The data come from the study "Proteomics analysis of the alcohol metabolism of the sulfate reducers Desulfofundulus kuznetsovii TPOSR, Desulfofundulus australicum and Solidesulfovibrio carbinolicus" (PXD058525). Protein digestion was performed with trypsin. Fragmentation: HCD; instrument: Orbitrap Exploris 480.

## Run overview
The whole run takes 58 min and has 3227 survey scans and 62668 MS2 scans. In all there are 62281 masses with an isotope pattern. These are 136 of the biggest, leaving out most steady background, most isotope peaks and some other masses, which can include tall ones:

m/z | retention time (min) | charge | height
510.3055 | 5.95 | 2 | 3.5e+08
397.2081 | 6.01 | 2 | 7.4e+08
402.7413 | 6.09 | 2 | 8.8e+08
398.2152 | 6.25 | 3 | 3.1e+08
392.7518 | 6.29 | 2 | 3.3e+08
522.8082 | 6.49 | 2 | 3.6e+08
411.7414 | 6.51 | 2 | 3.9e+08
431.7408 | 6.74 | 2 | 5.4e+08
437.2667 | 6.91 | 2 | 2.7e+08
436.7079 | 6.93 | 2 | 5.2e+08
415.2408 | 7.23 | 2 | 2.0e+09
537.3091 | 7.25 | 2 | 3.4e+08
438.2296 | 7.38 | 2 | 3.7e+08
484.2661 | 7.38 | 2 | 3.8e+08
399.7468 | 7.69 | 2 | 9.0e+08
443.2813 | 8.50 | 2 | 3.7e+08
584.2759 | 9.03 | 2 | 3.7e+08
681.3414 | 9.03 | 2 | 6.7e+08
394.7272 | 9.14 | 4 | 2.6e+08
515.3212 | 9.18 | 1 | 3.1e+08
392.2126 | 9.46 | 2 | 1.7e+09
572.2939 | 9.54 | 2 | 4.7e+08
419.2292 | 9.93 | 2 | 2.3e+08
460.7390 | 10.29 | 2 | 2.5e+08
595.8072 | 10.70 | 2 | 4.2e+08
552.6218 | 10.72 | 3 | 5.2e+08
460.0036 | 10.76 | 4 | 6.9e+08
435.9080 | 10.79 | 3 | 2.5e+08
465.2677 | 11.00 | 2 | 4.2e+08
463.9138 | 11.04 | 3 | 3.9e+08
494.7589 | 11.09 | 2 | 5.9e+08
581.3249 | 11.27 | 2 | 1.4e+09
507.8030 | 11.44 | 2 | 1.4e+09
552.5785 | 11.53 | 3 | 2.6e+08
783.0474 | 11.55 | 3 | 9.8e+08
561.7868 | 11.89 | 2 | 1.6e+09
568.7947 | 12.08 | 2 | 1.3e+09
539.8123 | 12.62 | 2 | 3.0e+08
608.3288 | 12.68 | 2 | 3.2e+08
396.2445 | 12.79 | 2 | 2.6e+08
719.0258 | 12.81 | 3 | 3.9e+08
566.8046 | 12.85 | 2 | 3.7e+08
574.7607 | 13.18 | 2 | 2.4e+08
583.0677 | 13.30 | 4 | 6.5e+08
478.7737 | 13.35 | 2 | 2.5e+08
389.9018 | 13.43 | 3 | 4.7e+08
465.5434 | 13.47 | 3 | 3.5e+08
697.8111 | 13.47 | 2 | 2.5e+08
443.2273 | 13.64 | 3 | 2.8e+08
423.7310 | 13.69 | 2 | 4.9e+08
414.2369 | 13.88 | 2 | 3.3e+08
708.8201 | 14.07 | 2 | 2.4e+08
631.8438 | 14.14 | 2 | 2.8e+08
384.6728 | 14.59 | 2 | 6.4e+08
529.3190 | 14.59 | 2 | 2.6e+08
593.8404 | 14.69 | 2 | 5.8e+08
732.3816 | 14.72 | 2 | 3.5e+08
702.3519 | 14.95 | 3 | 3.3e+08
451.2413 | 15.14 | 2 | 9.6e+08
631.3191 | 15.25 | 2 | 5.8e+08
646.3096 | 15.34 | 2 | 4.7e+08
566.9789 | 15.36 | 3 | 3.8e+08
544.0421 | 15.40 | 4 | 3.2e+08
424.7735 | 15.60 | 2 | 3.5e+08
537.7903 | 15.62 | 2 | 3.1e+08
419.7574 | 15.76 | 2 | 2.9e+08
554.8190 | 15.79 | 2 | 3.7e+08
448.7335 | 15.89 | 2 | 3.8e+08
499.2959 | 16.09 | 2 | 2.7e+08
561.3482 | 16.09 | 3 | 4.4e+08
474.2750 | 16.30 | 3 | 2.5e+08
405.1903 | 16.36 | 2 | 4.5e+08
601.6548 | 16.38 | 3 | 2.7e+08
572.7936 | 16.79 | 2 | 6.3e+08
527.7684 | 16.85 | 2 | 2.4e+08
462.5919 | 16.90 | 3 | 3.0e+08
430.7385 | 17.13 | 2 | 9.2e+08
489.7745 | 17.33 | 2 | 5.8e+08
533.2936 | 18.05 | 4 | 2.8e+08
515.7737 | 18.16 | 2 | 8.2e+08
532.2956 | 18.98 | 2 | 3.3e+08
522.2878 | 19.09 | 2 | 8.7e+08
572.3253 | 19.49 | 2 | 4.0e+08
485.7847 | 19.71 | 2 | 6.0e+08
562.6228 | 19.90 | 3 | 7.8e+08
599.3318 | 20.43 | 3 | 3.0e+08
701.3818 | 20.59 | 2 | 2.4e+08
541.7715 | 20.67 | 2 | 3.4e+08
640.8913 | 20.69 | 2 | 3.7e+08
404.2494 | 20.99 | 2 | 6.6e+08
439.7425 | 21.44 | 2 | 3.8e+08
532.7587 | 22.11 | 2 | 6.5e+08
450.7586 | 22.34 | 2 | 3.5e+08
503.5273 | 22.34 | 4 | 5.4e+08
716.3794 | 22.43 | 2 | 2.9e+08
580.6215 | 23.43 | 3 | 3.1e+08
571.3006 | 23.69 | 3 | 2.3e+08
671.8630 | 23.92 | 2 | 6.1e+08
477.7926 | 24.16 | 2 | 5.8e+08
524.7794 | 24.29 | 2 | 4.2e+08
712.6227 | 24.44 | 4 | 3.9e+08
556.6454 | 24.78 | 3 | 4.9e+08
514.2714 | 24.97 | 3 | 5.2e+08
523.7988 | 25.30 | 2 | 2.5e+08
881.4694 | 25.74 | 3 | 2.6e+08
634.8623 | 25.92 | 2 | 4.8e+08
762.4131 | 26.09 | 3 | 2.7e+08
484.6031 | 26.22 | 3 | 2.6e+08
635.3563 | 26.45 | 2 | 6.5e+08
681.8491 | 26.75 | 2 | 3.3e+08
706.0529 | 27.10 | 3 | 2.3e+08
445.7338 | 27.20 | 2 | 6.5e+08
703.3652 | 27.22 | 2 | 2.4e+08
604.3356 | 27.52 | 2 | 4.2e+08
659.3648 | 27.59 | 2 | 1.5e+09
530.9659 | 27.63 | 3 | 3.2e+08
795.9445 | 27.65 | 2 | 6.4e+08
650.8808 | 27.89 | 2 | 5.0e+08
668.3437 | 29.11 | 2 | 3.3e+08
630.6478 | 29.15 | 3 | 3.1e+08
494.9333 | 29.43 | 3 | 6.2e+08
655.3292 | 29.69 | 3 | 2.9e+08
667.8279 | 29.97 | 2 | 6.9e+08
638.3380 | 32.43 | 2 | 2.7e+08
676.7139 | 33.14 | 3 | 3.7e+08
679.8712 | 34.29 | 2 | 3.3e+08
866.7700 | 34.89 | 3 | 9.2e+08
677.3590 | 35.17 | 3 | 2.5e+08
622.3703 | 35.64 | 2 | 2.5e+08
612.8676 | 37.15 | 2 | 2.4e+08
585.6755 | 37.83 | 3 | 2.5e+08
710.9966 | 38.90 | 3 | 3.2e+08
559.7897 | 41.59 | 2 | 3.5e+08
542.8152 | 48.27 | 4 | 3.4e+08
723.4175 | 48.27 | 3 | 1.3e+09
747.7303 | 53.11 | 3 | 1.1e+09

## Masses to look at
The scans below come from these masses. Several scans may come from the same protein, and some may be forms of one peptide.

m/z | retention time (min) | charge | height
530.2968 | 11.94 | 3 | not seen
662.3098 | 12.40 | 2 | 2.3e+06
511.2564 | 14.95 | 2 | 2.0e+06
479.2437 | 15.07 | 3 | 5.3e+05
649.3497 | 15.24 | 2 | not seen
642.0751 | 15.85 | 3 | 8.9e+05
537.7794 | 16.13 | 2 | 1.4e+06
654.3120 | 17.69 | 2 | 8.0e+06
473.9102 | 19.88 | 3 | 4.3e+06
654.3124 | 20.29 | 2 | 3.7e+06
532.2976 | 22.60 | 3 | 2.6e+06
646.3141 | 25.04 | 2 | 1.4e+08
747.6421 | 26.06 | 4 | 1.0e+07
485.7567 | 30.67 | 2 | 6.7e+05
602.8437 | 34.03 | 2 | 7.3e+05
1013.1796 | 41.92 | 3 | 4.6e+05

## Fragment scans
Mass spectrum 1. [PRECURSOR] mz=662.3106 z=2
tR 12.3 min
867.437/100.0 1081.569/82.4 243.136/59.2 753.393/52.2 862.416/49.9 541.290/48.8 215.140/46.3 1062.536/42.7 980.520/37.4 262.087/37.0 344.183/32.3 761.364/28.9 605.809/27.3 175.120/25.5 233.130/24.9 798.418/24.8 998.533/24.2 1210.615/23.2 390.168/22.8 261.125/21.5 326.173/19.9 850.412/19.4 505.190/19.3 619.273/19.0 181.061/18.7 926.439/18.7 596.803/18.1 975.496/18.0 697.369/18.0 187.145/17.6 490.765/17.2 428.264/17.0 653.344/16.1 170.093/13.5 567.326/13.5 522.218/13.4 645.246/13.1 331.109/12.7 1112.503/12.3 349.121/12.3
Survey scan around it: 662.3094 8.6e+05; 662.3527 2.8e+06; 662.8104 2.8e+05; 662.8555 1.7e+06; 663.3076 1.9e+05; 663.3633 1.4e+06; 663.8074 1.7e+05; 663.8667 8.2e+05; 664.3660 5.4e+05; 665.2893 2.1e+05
Labelled peaks: 175.120 y1, 428.264 y4, 761.364 y7, 862.416 y8, 975.496 y9, 1062.536 y10, 262.087 b2, 349.121 b3, 697.369 y7-CH4SO, 798.418 y8-CH4SO, 998.533 y10-CH4SO, 331.109 b3-H2O
Putative peptide: NM[Oxidation]SLTGEM[Oxidation]PGVR
Reliability: 99%
Source protein: Small ribosomal subunit protein uS14 (rpsZ, A0A4P6HQJ9, Solidesulfovibrio carbinolicus)
Probably mixed in: IETLNGETYKR/2 at m/z 662.35, with 243.136 b2, 344.183 b3, 567.326 y4, 753.393 y6, 867.437 y7, 980.520 y8, 1081.569 y9, 1210.615 y10

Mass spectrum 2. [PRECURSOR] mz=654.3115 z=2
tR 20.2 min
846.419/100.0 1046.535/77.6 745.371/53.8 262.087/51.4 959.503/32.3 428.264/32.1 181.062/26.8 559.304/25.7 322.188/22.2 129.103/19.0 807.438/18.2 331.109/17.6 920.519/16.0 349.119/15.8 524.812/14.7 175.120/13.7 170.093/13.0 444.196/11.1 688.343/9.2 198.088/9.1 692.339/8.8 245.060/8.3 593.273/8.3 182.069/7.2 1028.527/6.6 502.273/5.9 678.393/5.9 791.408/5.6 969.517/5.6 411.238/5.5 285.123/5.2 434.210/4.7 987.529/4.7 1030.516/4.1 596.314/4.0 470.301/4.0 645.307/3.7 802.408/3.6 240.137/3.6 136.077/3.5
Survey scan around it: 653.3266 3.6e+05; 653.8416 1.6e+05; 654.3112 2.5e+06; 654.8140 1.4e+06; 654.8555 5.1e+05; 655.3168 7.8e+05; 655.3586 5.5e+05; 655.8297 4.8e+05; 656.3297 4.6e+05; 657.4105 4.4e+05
Relative to scan 1, this peptide measures about 16.00 Da lighter. Shared peaks include scan 1's b2, b3, y1 and y4. Moved by the same mass: that scan's y7 to 745.371, y8 to 846.419, y9 to 959.503, y10 to 1046.535.
Labelled peaks: 175.120 y1, 428.264 y4, 559.304 y5, 688.343 y6, 745.371 y7, 846.419 y8, 959.503 y9, 1046.535 y10, 262.087 b2, 349.119 b3, 411.238 y4-NH3, 1028.527 y10-H2O, 198.088 b2-CH4SO, 245.060 b2-NH3, 285.123 b3-CH4SO, 331.109 b3-H2O, 444.196 b4-H2O, 645.307 prec-H2O^2
Putative peptide: NM[Oxidation]SLTGEMPGVR
Reliability: 99%
Source protein: Small ribosomal subunit protein uS14 (rpsZ, A0A4P6HQJ9, Solidesulfovibrio carbinolicus)
Probably mixed in: MEKIELKDFR/2 at m/z 654.86, with 322.188 y2, 502.273 b4, 678.393 y5, 807.438 y6, 920.519 y7, 987.529 b8

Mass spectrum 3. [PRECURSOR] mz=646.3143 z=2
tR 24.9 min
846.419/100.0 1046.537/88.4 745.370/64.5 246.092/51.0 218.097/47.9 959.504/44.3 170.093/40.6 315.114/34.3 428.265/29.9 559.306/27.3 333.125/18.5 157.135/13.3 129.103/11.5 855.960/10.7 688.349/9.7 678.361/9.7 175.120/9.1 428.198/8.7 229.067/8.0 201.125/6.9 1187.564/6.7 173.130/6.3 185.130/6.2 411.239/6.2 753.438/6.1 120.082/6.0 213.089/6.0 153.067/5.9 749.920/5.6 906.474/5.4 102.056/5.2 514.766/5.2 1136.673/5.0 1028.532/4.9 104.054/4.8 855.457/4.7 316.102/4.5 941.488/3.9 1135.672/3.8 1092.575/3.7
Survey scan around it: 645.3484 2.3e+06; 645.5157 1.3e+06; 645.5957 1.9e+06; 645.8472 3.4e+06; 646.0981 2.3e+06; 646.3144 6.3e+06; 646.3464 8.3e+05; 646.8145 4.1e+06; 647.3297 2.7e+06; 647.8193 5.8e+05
Against scan 2, the neutral mass is about 15.99 Da lighter. Shared peaks include scan 2's y1, y4, y5, y6, y7, y8, y9 and y10. Moved by the same mass: that scan's b2 to 246.092, b3 to 333.125.
Labelled peaks: 175.120 y1, 428.265 y4, 559.306 y5, 688.349 y6, 745.370 y7, 846.419 y8, 959.504 y9, 1046.537 y10, 246.092 b2, 333.125 b3, 411.239 y4-NH3, 941.488 y9-H2O, 1028.532 y10-H2O, 514.766 y10-H2O^2, 229.067 b2-NH3, 315.114 b3-H2O, 428.198 b4-H2O, 218.097 a2, 173.130 SL-CO internal, 201.125 SL internal, 102.056 imm E, 104.054 imm M
Putative peptide: NMSLTGEMPGVR
Reliability: 99%
Source protein: Small ribosomal subunit protein uS14 (rpsZ, A0A4P6HQJ9, Solidesulfovibrio carbinolicus)

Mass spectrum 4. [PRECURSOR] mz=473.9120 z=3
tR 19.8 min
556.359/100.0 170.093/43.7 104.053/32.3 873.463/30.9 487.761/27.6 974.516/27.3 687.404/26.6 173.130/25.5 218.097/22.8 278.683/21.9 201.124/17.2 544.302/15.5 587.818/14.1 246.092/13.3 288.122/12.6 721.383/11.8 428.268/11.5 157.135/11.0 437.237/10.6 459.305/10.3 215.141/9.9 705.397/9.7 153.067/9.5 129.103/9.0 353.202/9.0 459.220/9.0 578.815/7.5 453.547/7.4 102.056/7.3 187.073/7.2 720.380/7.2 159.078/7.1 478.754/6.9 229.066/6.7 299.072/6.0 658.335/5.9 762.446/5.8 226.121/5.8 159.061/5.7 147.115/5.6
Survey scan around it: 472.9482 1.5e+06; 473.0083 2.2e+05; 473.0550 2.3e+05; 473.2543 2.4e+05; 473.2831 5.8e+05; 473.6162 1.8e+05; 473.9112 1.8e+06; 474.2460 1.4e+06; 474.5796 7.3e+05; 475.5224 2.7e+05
Relative to scan 3, this peptide measures about 128.10 Da heavier. Shared peaks include that scan's b2. Shifted by that mass: scan 3's y4 to 556.359 (y5 here), y5 to 687.404 (y6 here), y7 to 873.463 (y8 here), y8 to 974.516 (y9 here).
Labelled peaks: 147.115 y1, 459.305 y4, 556.359 y5, 278.683 y5^2, 687.404 y6, 873.463 y8, 437.237 y8^2, 974.516 y9, 487.761 y9^2, 544.302 y10^2, 587.818 y11^2, 246.092 b2, 129.103 y1-H2O, 478.754 y9-H2O^2, 578.815 y11-H2O^2, 229.066 b2-NH3, 218.097 a2, 159.078 TG internal, 173.130 SL-CO internal, 187.073 GE internal, 201.124 SL internal, 215.141 LT internal, 288.122 TGE internal, 102.056 imm E, 104.053 imm M
Putative peptide: NMSLTGEMPGVRK
Reliability: 99%
Source protein: Small ribosomal subunit protein uS14 (rpsZ, A0A4P6HQJ9, Solidesulfovibrio carbinolicus)

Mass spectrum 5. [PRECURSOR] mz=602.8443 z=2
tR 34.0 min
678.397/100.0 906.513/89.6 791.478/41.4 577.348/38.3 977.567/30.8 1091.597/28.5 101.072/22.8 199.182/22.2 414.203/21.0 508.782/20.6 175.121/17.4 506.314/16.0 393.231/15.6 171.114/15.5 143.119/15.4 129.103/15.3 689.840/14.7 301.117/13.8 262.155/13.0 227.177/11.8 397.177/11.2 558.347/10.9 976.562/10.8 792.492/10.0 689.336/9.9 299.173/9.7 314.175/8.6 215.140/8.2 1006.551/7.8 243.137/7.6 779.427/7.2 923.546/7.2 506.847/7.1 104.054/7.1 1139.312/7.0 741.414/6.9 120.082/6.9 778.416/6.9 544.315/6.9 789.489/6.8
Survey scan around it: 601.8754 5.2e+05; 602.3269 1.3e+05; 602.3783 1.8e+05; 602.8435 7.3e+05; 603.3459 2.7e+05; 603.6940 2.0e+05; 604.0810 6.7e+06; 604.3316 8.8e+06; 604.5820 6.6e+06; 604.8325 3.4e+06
Labelled peaks: 175.121 y1, 393.231 y3, 506.314 y4, 577.348 y5, 678.397 y6, 791.478 y7, 906.513 y8, 1091.597 y10, 171.114 b2, 299.173 b3, 414.203 b4, 508.782 y9-H2O^2, 397.177 b4-NH3, 143.119 a2, 215.140 IT internal, 301.117 GQD internal, 101.072 imm Q, 120.082 imm F
Putative peptide: LGQDITALFAR
Reliability: 99%
Source protein: Methyl-accepting chemotaxis protein (C3Y92_03000, A0A4P6HGQ5, Solidesulfovibrio carbinolicus)

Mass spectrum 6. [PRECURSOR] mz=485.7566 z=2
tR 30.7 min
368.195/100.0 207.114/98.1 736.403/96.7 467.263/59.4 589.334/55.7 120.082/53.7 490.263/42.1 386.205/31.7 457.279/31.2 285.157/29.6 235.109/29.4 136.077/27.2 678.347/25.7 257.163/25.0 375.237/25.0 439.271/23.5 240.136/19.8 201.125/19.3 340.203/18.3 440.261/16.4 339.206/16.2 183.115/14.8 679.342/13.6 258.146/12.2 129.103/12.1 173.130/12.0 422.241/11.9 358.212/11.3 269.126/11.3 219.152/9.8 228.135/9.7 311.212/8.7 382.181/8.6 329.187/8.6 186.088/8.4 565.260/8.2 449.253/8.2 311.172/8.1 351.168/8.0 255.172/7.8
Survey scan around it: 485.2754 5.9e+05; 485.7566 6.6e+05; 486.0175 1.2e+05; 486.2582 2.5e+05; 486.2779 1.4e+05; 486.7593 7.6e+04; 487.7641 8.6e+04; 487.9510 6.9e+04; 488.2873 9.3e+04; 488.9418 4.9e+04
Labelled peaks: 375.237 y3, 490.263 y4, 589.334 y5, 736.403 y6, 235.109 b2, 382.181 b3, 358.212 y3-NH3, 207.114 a2, 173.130 LS-CO internal, 183.115 LS-H2O internal, 201.125 LS internal, 120.082 imm F
Putative peptide: SFFVDLSR
Reliability: 70%
Source protein: Formate dehydrogenase (C3Y92_09265, A0A4P6HJU4, Solidesulfovibrio carbinolicus), if the peptide is right

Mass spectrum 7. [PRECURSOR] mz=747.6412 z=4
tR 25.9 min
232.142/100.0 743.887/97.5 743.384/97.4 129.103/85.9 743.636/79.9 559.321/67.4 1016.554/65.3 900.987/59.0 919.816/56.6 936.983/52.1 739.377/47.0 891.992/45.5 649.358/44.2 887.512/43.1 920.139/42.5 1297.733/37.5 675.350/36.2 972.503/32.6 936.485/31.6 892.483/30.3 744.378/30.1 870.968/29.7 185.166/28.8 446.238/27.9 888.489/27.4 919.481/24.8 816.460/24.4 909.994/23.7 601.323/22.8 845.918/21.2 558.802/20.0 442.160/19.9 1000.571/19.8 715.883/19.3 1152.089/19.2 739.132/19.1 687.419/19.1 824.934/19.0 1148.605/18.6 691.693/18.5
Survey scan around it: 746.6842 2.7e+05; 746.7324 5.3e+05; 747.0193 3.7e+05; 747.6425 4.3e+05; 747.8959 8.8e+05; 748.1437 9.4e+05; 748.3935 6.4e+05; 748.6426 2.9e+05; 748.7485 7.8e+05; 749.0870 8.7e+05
Labelled peaks: none
Putative peptide: no confident match

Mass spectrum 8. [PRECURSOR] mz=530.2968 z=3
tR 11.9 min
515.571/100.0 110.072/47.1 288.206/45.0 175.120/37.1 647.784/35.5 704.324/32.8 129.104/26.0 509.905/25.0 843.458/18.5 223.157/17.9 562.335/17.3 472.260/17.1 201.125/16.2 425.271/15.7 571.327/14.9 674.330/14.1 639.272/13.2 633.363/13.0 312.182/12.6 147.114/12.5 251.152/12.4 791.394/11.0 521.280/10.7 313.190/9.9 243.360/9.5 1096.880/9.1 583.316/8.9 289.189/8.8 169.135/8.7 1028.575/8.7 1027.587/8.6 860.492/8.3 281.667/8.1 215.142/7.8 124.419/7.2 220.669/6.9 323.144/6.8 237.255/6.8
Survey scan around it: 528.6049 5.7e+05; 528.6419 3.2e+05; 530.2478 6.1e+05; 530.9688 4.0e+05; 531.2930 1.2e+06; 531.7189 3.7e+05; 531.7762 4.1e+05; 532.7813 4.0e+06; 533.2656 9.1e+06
Labelled peaks: 175.120 y1, 312.182 y2, 425.271 y3, 281.667 y4^2, 633.363 y5, 860.492 y8, 472.260 b4, 571.327 b5, 843.458 y8-NH3, 110.072 imm H
Putative peptide: RDTVVTGGGLAHLHR
Reliability: 98%
Source protein: Glucokinase (C3Y92_15515, A0A4P6I3S7, Solidesulfovibrio carbinolicus)

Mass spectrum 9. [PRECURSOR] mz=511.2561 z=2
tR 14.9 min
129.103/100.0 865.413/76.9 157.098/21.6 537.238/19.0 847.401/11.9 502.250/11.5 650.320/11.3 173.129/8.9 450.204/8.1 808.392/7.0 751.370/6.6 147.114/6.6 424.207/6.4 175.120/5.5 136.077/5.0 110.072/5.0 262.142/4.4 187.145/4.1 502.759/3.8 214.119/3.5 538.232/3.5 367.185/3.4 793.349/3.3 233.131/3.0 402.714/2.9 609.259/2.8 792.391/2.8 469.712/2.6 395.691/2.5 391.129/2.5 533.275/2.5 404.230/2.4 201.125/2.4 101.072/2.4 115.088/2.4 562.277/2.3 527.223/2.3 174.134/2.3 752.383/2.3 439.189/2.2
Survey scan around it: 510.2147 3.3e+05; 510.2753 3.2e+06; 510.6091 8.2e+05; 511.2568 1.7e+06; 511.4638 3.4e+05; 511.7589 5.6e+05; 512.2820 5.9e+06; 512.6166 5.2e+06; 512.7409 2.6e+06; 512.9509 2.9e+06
Labelled peaks: 147.114 y1, 262.142 y2, 450.204 y4, 537.238 y5, 650.320 y6, 751.370 y7, 808.392 y8, 865.413 y9, 157.098 b2, 214.119 b3, 367.185 y7-H2O^2, 395.691 y8-H2O^2, 847.401 y9-H2O, 424.207 y9-H2O^2, 129.103 a2, 502.250 prec-H2O^2, 173.129 LS-CO internal, 201.125 LS internal, 391.129 SGMD internal, 174.134 LS-CO internal isotope
Putative peptide: GVGGTLSGMDK
Reliability: 99%
Source protein: Methyl-accepting chemotaxis protein (C3Y92_03000, A0A4P6HGQ5, Solidesulfovibrio carbinolicus)

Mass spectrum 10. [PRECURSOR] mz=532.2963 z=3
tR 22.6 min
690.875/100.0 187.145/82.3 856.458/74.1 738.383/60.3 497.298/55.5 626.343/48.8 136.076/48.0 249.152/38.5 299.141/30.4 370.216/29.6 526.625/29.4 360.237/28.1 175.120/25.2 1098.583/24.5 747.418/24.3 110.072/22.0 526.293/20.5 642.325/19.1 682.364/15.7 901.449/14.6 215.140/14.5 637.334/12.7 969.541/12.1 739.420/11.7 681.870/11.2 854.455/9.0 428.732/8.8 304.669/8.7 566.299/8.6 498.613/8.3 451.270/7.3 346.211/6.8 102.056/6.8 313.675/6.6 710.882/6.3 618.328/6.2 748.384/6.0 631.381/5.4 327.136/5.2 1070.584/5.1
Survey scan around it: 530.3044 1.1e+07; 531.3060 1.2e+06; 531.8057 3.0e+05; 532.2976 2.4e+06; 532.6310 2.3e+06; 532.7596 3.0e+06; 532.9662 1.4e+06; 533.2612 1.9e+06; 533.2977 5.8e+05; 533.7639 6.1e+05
Labelled peaks: none
Putative peptide: no reliable match

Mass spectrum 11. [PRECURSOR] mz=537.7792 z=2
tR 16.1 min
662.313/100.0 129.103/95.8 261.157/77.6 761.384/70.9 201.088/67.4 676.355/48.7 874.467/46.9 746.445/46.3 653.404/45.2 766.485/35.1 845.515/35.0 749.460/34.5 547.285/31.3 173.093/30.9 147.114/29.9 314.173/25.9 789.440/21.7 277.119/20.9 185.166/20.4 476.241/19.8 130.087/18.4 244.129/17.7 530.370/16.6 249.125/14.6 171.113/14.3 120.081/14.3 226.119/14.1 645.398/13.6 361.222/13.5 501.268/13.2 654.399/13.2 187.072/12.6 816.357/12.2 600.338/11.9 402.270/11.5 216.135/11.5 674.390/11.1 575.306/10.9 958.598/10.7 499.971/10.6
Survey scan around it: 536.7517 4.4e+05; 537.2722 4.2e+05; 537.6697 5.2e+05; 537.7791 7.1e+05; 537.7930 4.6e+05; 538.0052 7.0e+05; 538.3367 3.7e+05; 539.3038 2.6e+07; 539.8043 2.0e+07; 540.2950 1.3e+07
Labelled peaks: 361.222 y3, 547.285 y5, 662.313 y6, 761.384 y7, 874.467 y8, 201.088 b2, 314.173 b3, 173.093 a2
Putative peptide: AELVDADSVR
Reliability: 99%
Source protein: Formate dehydrogenase (C3Y92_09265, A0A4P6HJU4, Solidesulfovibrio carbinolicus)

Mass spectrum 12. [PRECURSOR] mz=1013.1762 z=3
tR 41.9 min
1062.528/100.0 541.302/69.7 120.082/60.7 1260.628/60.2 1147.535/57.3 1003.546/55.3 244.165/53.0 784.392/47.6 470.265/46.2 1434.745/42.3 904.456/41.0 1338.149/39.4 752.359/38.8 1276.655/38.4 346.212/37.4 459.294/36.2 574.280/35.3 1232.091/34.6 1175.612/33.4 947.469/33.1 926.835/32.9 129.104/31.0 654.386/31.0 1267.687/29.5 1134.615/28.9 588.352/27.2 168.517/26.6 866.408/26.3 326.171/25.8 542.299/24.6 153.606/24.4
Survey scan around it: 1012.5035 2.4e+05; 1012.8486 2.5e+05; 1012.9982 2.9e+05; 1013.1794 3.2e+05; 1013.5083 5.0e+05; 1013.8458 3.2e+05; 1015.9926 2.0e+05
Labelled peaks: 346.212 y3, 459.294 y4, 904.456 y8, 1062.528 y10, 1175.612 y11, 1276.655 y12, 1434.745 y14, 784.392 b7, 947.469 b8, 1147.535 b10, 574.280 b10^2, 1260.628 b11, 129.104 y1-H2O, 1232.091 y23-H2O^2, 1338.149 b25-NH3^2
Putative peptide: RDEVGQVYEALNQTSATLSANMAEIQAK
Reliability: 90%
Source protein: Methyl-accepting chemotaxis protein (C3Y92_03000, A0A4P6HGQ5, Solidesulfovibrio carbinolicus)

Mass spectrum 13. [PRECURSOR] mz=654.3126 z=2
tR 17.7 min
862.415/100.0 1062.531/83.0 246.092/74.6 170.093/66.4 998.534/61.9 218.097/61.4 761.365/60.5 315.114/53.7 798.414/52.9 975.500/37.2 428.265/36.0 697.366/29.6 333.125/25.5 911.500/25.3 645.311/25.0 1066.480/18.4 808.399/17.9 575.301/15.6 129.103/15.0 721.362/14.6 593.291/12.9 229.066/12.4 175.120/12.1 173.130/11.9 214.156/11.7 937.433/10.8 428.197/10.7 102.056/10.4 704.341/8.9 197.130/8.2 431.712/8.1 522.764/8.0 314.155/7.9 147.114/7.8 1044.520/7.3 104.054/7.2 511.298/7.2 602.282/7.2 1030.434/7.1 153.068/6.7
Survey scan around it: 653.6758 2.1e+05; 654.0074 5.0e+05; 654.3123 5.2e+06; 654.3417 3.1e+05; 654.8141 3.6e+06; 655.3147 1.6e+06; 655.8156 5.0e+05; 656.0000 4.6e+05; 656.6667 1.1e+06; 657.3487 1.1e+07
Against scan 1, the neutral mass is about 16.00 Da lighter. Shared peaks include that scan's y1, y4, y7, y8, y9 and y10. Shifted by that mass: scan 1's b2 to 246.092, b3 to 333.125.
Labelled peaks: 175.120 y1, 428.265 y4, 575.301 y5, 704.341 y6, 761.365 y7, 862.415 y8, 431.712 y8^2, 975.500 y9, 1062.531 y10, 246.092 b2, 333.125 b3, 511.298 y5-CH4SO, 697.366 y7-CH4SO, 798.414 y8-CH4SO, 911.500 y9-CH4SO, 998.534 y10-CH4SO, 1044.520 y10-H2O, 522.764 y10-H2O^2, 229.066 b2-NH3, 315.114 b3-H2O, 428.197 b4-H2O, 218.097 a2, 645.311 prec-H2O^2, 102.056 imm E, 104.054 imm M
Putative peptide: NMSLTGEM[Oxidation]PGVR
Reliability: 99%
Source protein: Small ribosomal subunit protein uS14 (rpsZ, A0A4P6HQJ9, Solidesulfovibrio carbinolicus)

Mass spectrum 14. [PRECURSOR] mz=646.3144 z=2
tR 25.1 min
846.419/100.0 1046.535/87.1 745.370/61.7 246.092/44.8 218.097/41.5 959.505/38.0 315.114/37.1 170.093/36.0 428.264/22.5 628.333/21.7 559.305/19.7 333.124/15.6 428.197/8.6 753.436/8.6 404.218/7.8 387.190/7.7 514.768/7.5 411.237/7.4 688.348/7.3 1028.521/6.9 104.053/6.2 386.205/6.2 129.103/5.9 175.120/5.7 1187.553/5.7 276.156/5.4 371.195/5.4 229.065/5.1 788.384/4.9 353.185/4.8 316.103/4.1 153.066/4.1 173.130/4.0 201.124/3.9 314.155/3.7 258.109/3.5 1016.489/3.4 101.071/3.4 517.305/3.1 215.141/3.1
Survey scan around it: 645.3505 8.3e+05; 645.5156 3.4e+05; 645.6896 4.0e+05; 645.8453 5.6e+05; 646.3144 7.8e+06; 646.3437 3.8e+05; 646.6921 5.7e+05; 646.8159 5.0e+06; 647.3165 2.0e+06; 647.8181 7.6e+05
The same precursor as scan 3 and at about the same time. Recurring here: that scan's y1, y4, y5, y6, y7, y8, y9 and y10.
Labelled peaks: 175.120 y1, 428.264 y4, 559.305 y5, 688.348 y6, 745.370 y7, 846.419 y8, 959.505 y9, 1046.535 y10, 246.092 b2, 333.124 b3, 411.237 y4-NH3, 1028.521 y10-H2O, 514.768 y10-H2O^2, 229.065 b2-NH3, 315.114 b3-H2O, 428.197 b4-H2O, 218.097 a2, 173.130 SL-CO internal, 201.124 SL internal, 215.141 LT internal, 104.053 imm M
Putative peptide: NMSLTGEMPGVR
Reliability: 99%
Source protein: Small ribosomal subunit protein uS14 (rpsZ, A0A4P6HQJ9, Solidesulfovibrio carbinolicus)

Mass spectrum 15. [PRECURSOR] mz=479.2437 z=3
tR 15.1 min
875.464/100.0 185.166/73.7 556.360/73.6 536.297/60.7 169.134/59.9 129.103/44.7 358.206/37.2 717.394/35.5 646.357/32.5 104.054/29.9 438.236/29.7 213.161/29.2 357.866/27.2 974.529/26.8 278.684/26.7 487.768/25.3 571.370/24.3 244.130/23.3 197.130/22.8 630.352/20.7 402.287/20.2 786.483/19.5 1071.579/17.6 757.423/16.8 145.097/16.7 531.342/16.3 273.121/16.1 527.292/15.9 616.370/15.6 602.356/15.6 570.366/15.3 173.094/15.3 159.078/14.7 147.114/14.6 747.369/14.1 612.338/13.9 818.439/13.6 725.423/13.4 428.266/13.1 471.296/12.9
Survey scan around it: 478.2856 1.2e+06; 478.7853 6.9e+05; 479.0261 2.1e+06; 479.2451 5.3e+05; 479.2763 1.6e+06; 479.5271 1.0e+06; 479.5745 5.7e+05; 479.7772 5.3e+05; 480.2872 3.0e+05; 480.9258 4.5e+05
Relative to scan 4, this peptide measures about 16.00 Da heavier. The peaks in common include that scan's y1, y5 and y5^2.
Labelled peaks: 147.114 y1, 402.287 y3, 556.360 y5, 278.684 y5^2, 129.103 y1-H2O, 104.054 imm M
Putative peptide: NM[Oxidation]SLTGEMPGVRK
Reliability: 50%
Lower-ranked matches: NMSLTGEM[Oxidation]PGVRK - 35%
Same sequence; the site is what is uncertain.
Source protein: Small ribosomal subunit protein uS14 (rpsZ, A0A4P6HQJ9, Solidesulfovibrio carbinolicus)
Probably mixed in: IVVDKSTVPVGTADEVRK/4 at m/z 479.03, with 213.161 b2, 717.394 y6, 818.439 y7, 875.464 y8, 974.529 y9, 1071.579 y10

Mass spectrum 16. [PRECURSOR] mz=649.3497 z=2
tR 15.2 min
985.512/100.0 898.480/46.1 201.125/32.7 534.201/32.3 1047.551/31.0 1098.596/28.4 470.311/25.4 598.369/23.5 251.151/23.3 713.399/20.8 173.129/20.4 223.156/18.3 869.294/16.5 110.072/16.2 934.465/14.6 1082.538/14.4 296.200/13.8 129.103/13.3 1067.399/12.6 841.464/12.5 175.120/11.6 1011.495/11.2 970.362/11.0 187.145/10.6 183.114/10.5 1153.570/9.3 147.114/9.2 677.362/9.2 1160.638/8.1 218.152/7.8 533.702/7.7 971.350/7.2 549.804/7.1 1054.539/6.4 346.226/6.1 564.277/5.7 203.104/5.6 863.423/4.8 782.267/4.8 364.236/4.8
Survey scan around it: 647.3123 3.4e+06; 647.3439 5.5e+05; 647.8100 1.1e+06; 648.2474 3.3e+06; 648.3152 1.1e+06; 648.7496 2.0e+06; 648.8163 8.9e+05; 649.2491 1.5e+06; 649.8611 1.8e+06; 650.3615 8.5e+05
Labelled peaks: 175.120 y1, 564.277 y6, 677.362 y7, 863.423 y9, 934.465 y10, 1047.551 y11, 1160.638 y12, 251.151 b2, 364.236 b3, 346.226 b3-H2O, 223.156 a2, 110.072 imm H
Putative peptide: HLLAADIGGTSSR
Reliability: 99%
Source protein: Glucokinase (C3Y92_15515, A0A4P6I3S7, Solidesulfovibrio carbinolicus)

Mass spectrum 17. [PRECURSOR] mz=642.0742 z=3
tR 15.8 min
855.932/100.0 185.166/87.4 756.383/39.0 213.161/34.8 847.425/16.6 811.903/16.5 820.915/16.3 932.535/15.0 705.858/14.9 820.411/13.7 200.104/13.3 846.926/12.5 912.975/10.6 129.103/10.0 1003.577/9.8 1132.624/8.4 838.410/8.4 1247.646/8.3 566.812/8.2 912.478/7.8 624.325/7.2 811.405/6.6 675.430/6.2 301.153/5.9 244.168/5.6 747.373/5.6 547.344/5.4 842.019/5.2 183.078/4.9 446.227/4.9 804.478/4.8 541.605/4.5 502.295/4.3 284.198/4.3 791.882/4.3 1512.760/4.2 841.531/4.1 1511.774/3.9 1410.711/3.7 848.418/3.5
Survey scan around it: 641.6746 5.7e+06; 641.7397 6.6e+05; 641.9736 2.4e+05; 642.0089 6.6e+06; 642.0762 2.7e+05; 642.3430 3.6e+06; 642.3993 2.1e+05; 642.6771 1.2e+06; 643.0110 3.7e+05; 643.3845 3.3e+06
Labelled peaks: none
Putative peptide: none found

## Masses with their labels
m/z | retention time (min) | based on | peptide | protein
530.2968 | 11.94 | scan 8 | RDTVVTGGGLAHLHR | Glucokinase (A0A4P6I3S7)
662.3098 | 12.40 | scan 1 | NM[Oxidation]SLTGEM[Oxidation]PGVR | rpsZ
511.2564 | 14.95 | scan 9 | GVGGTLSGMDK | Methyl-accepting chemotaxis protein (A0A4P6HGQ5)
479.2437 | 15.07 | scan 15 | NM[Oxidation]SLTGEMPGVRK (site uncertain) | rpsZ
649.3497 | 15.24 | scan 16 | HLLAADIGGTSSR | Glucokinase (A0A4P6I3S7)
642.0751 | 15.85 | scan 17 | no label | -
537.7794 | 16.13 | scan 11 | AELVDADSVR | Formate dehydrogenase (A0A4P6HJU4)
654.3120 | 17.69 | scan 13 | NMSLTGEM[Oxidation]PGVR | rpsZ
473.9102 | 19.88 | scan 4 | NMSLTGEMPGVRK | rpsZ
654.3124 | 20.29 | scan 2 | NM[Oxidation]SLTGEMPGVR | rpsZ
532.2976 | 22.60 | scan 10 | no label | -
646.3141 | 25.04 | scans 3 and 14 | NMSLTGEMPGVR | rpsZ
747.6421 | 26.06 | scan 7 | no label | -
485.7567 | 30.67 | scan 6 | SFFVDLSR (uncertain) | Formate dehydrogenase (A0A4P6HJU4), if the peptide is right
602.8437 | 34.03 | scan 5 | LGQDITALFAR | Methyl-accepting chemotaxis protein (A0A4P6HGQ5)
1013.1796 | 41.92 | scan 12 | RDEVGQVYEALNQTSATLSANMAEIQAK | Methyl-accepting chemotaxis protein (A0A4P6HGQ5)

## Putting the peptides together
- Scans 1, 2, 3, 4, 13, 14 and 15: 2 peptides of Small ribosomal subunit protein uS14 (rpsZ, A0A4P6HQJ9, Solidesulfovibrio carbinolicus). These scans cover residues 46-58 of its 61 residues.
- Scans 5, 9 and 12: 3 peptides of Methyl-accepting chemotaxis protein (C3Y92_03000, A0A4P6HGQ5, Solidesulfovibrio carbinolicus). These scans cover residues 101-111, 352-379 and 590-600 of its 704 residues.
- Scans 8 and 16: 2 peptides of Glucokinase (C3Y92_15515, A0A4P6I3S7, Solidesulfovibrio carbinolicus). These scans cover residues 11-23 and 202-216 of its 324 residues.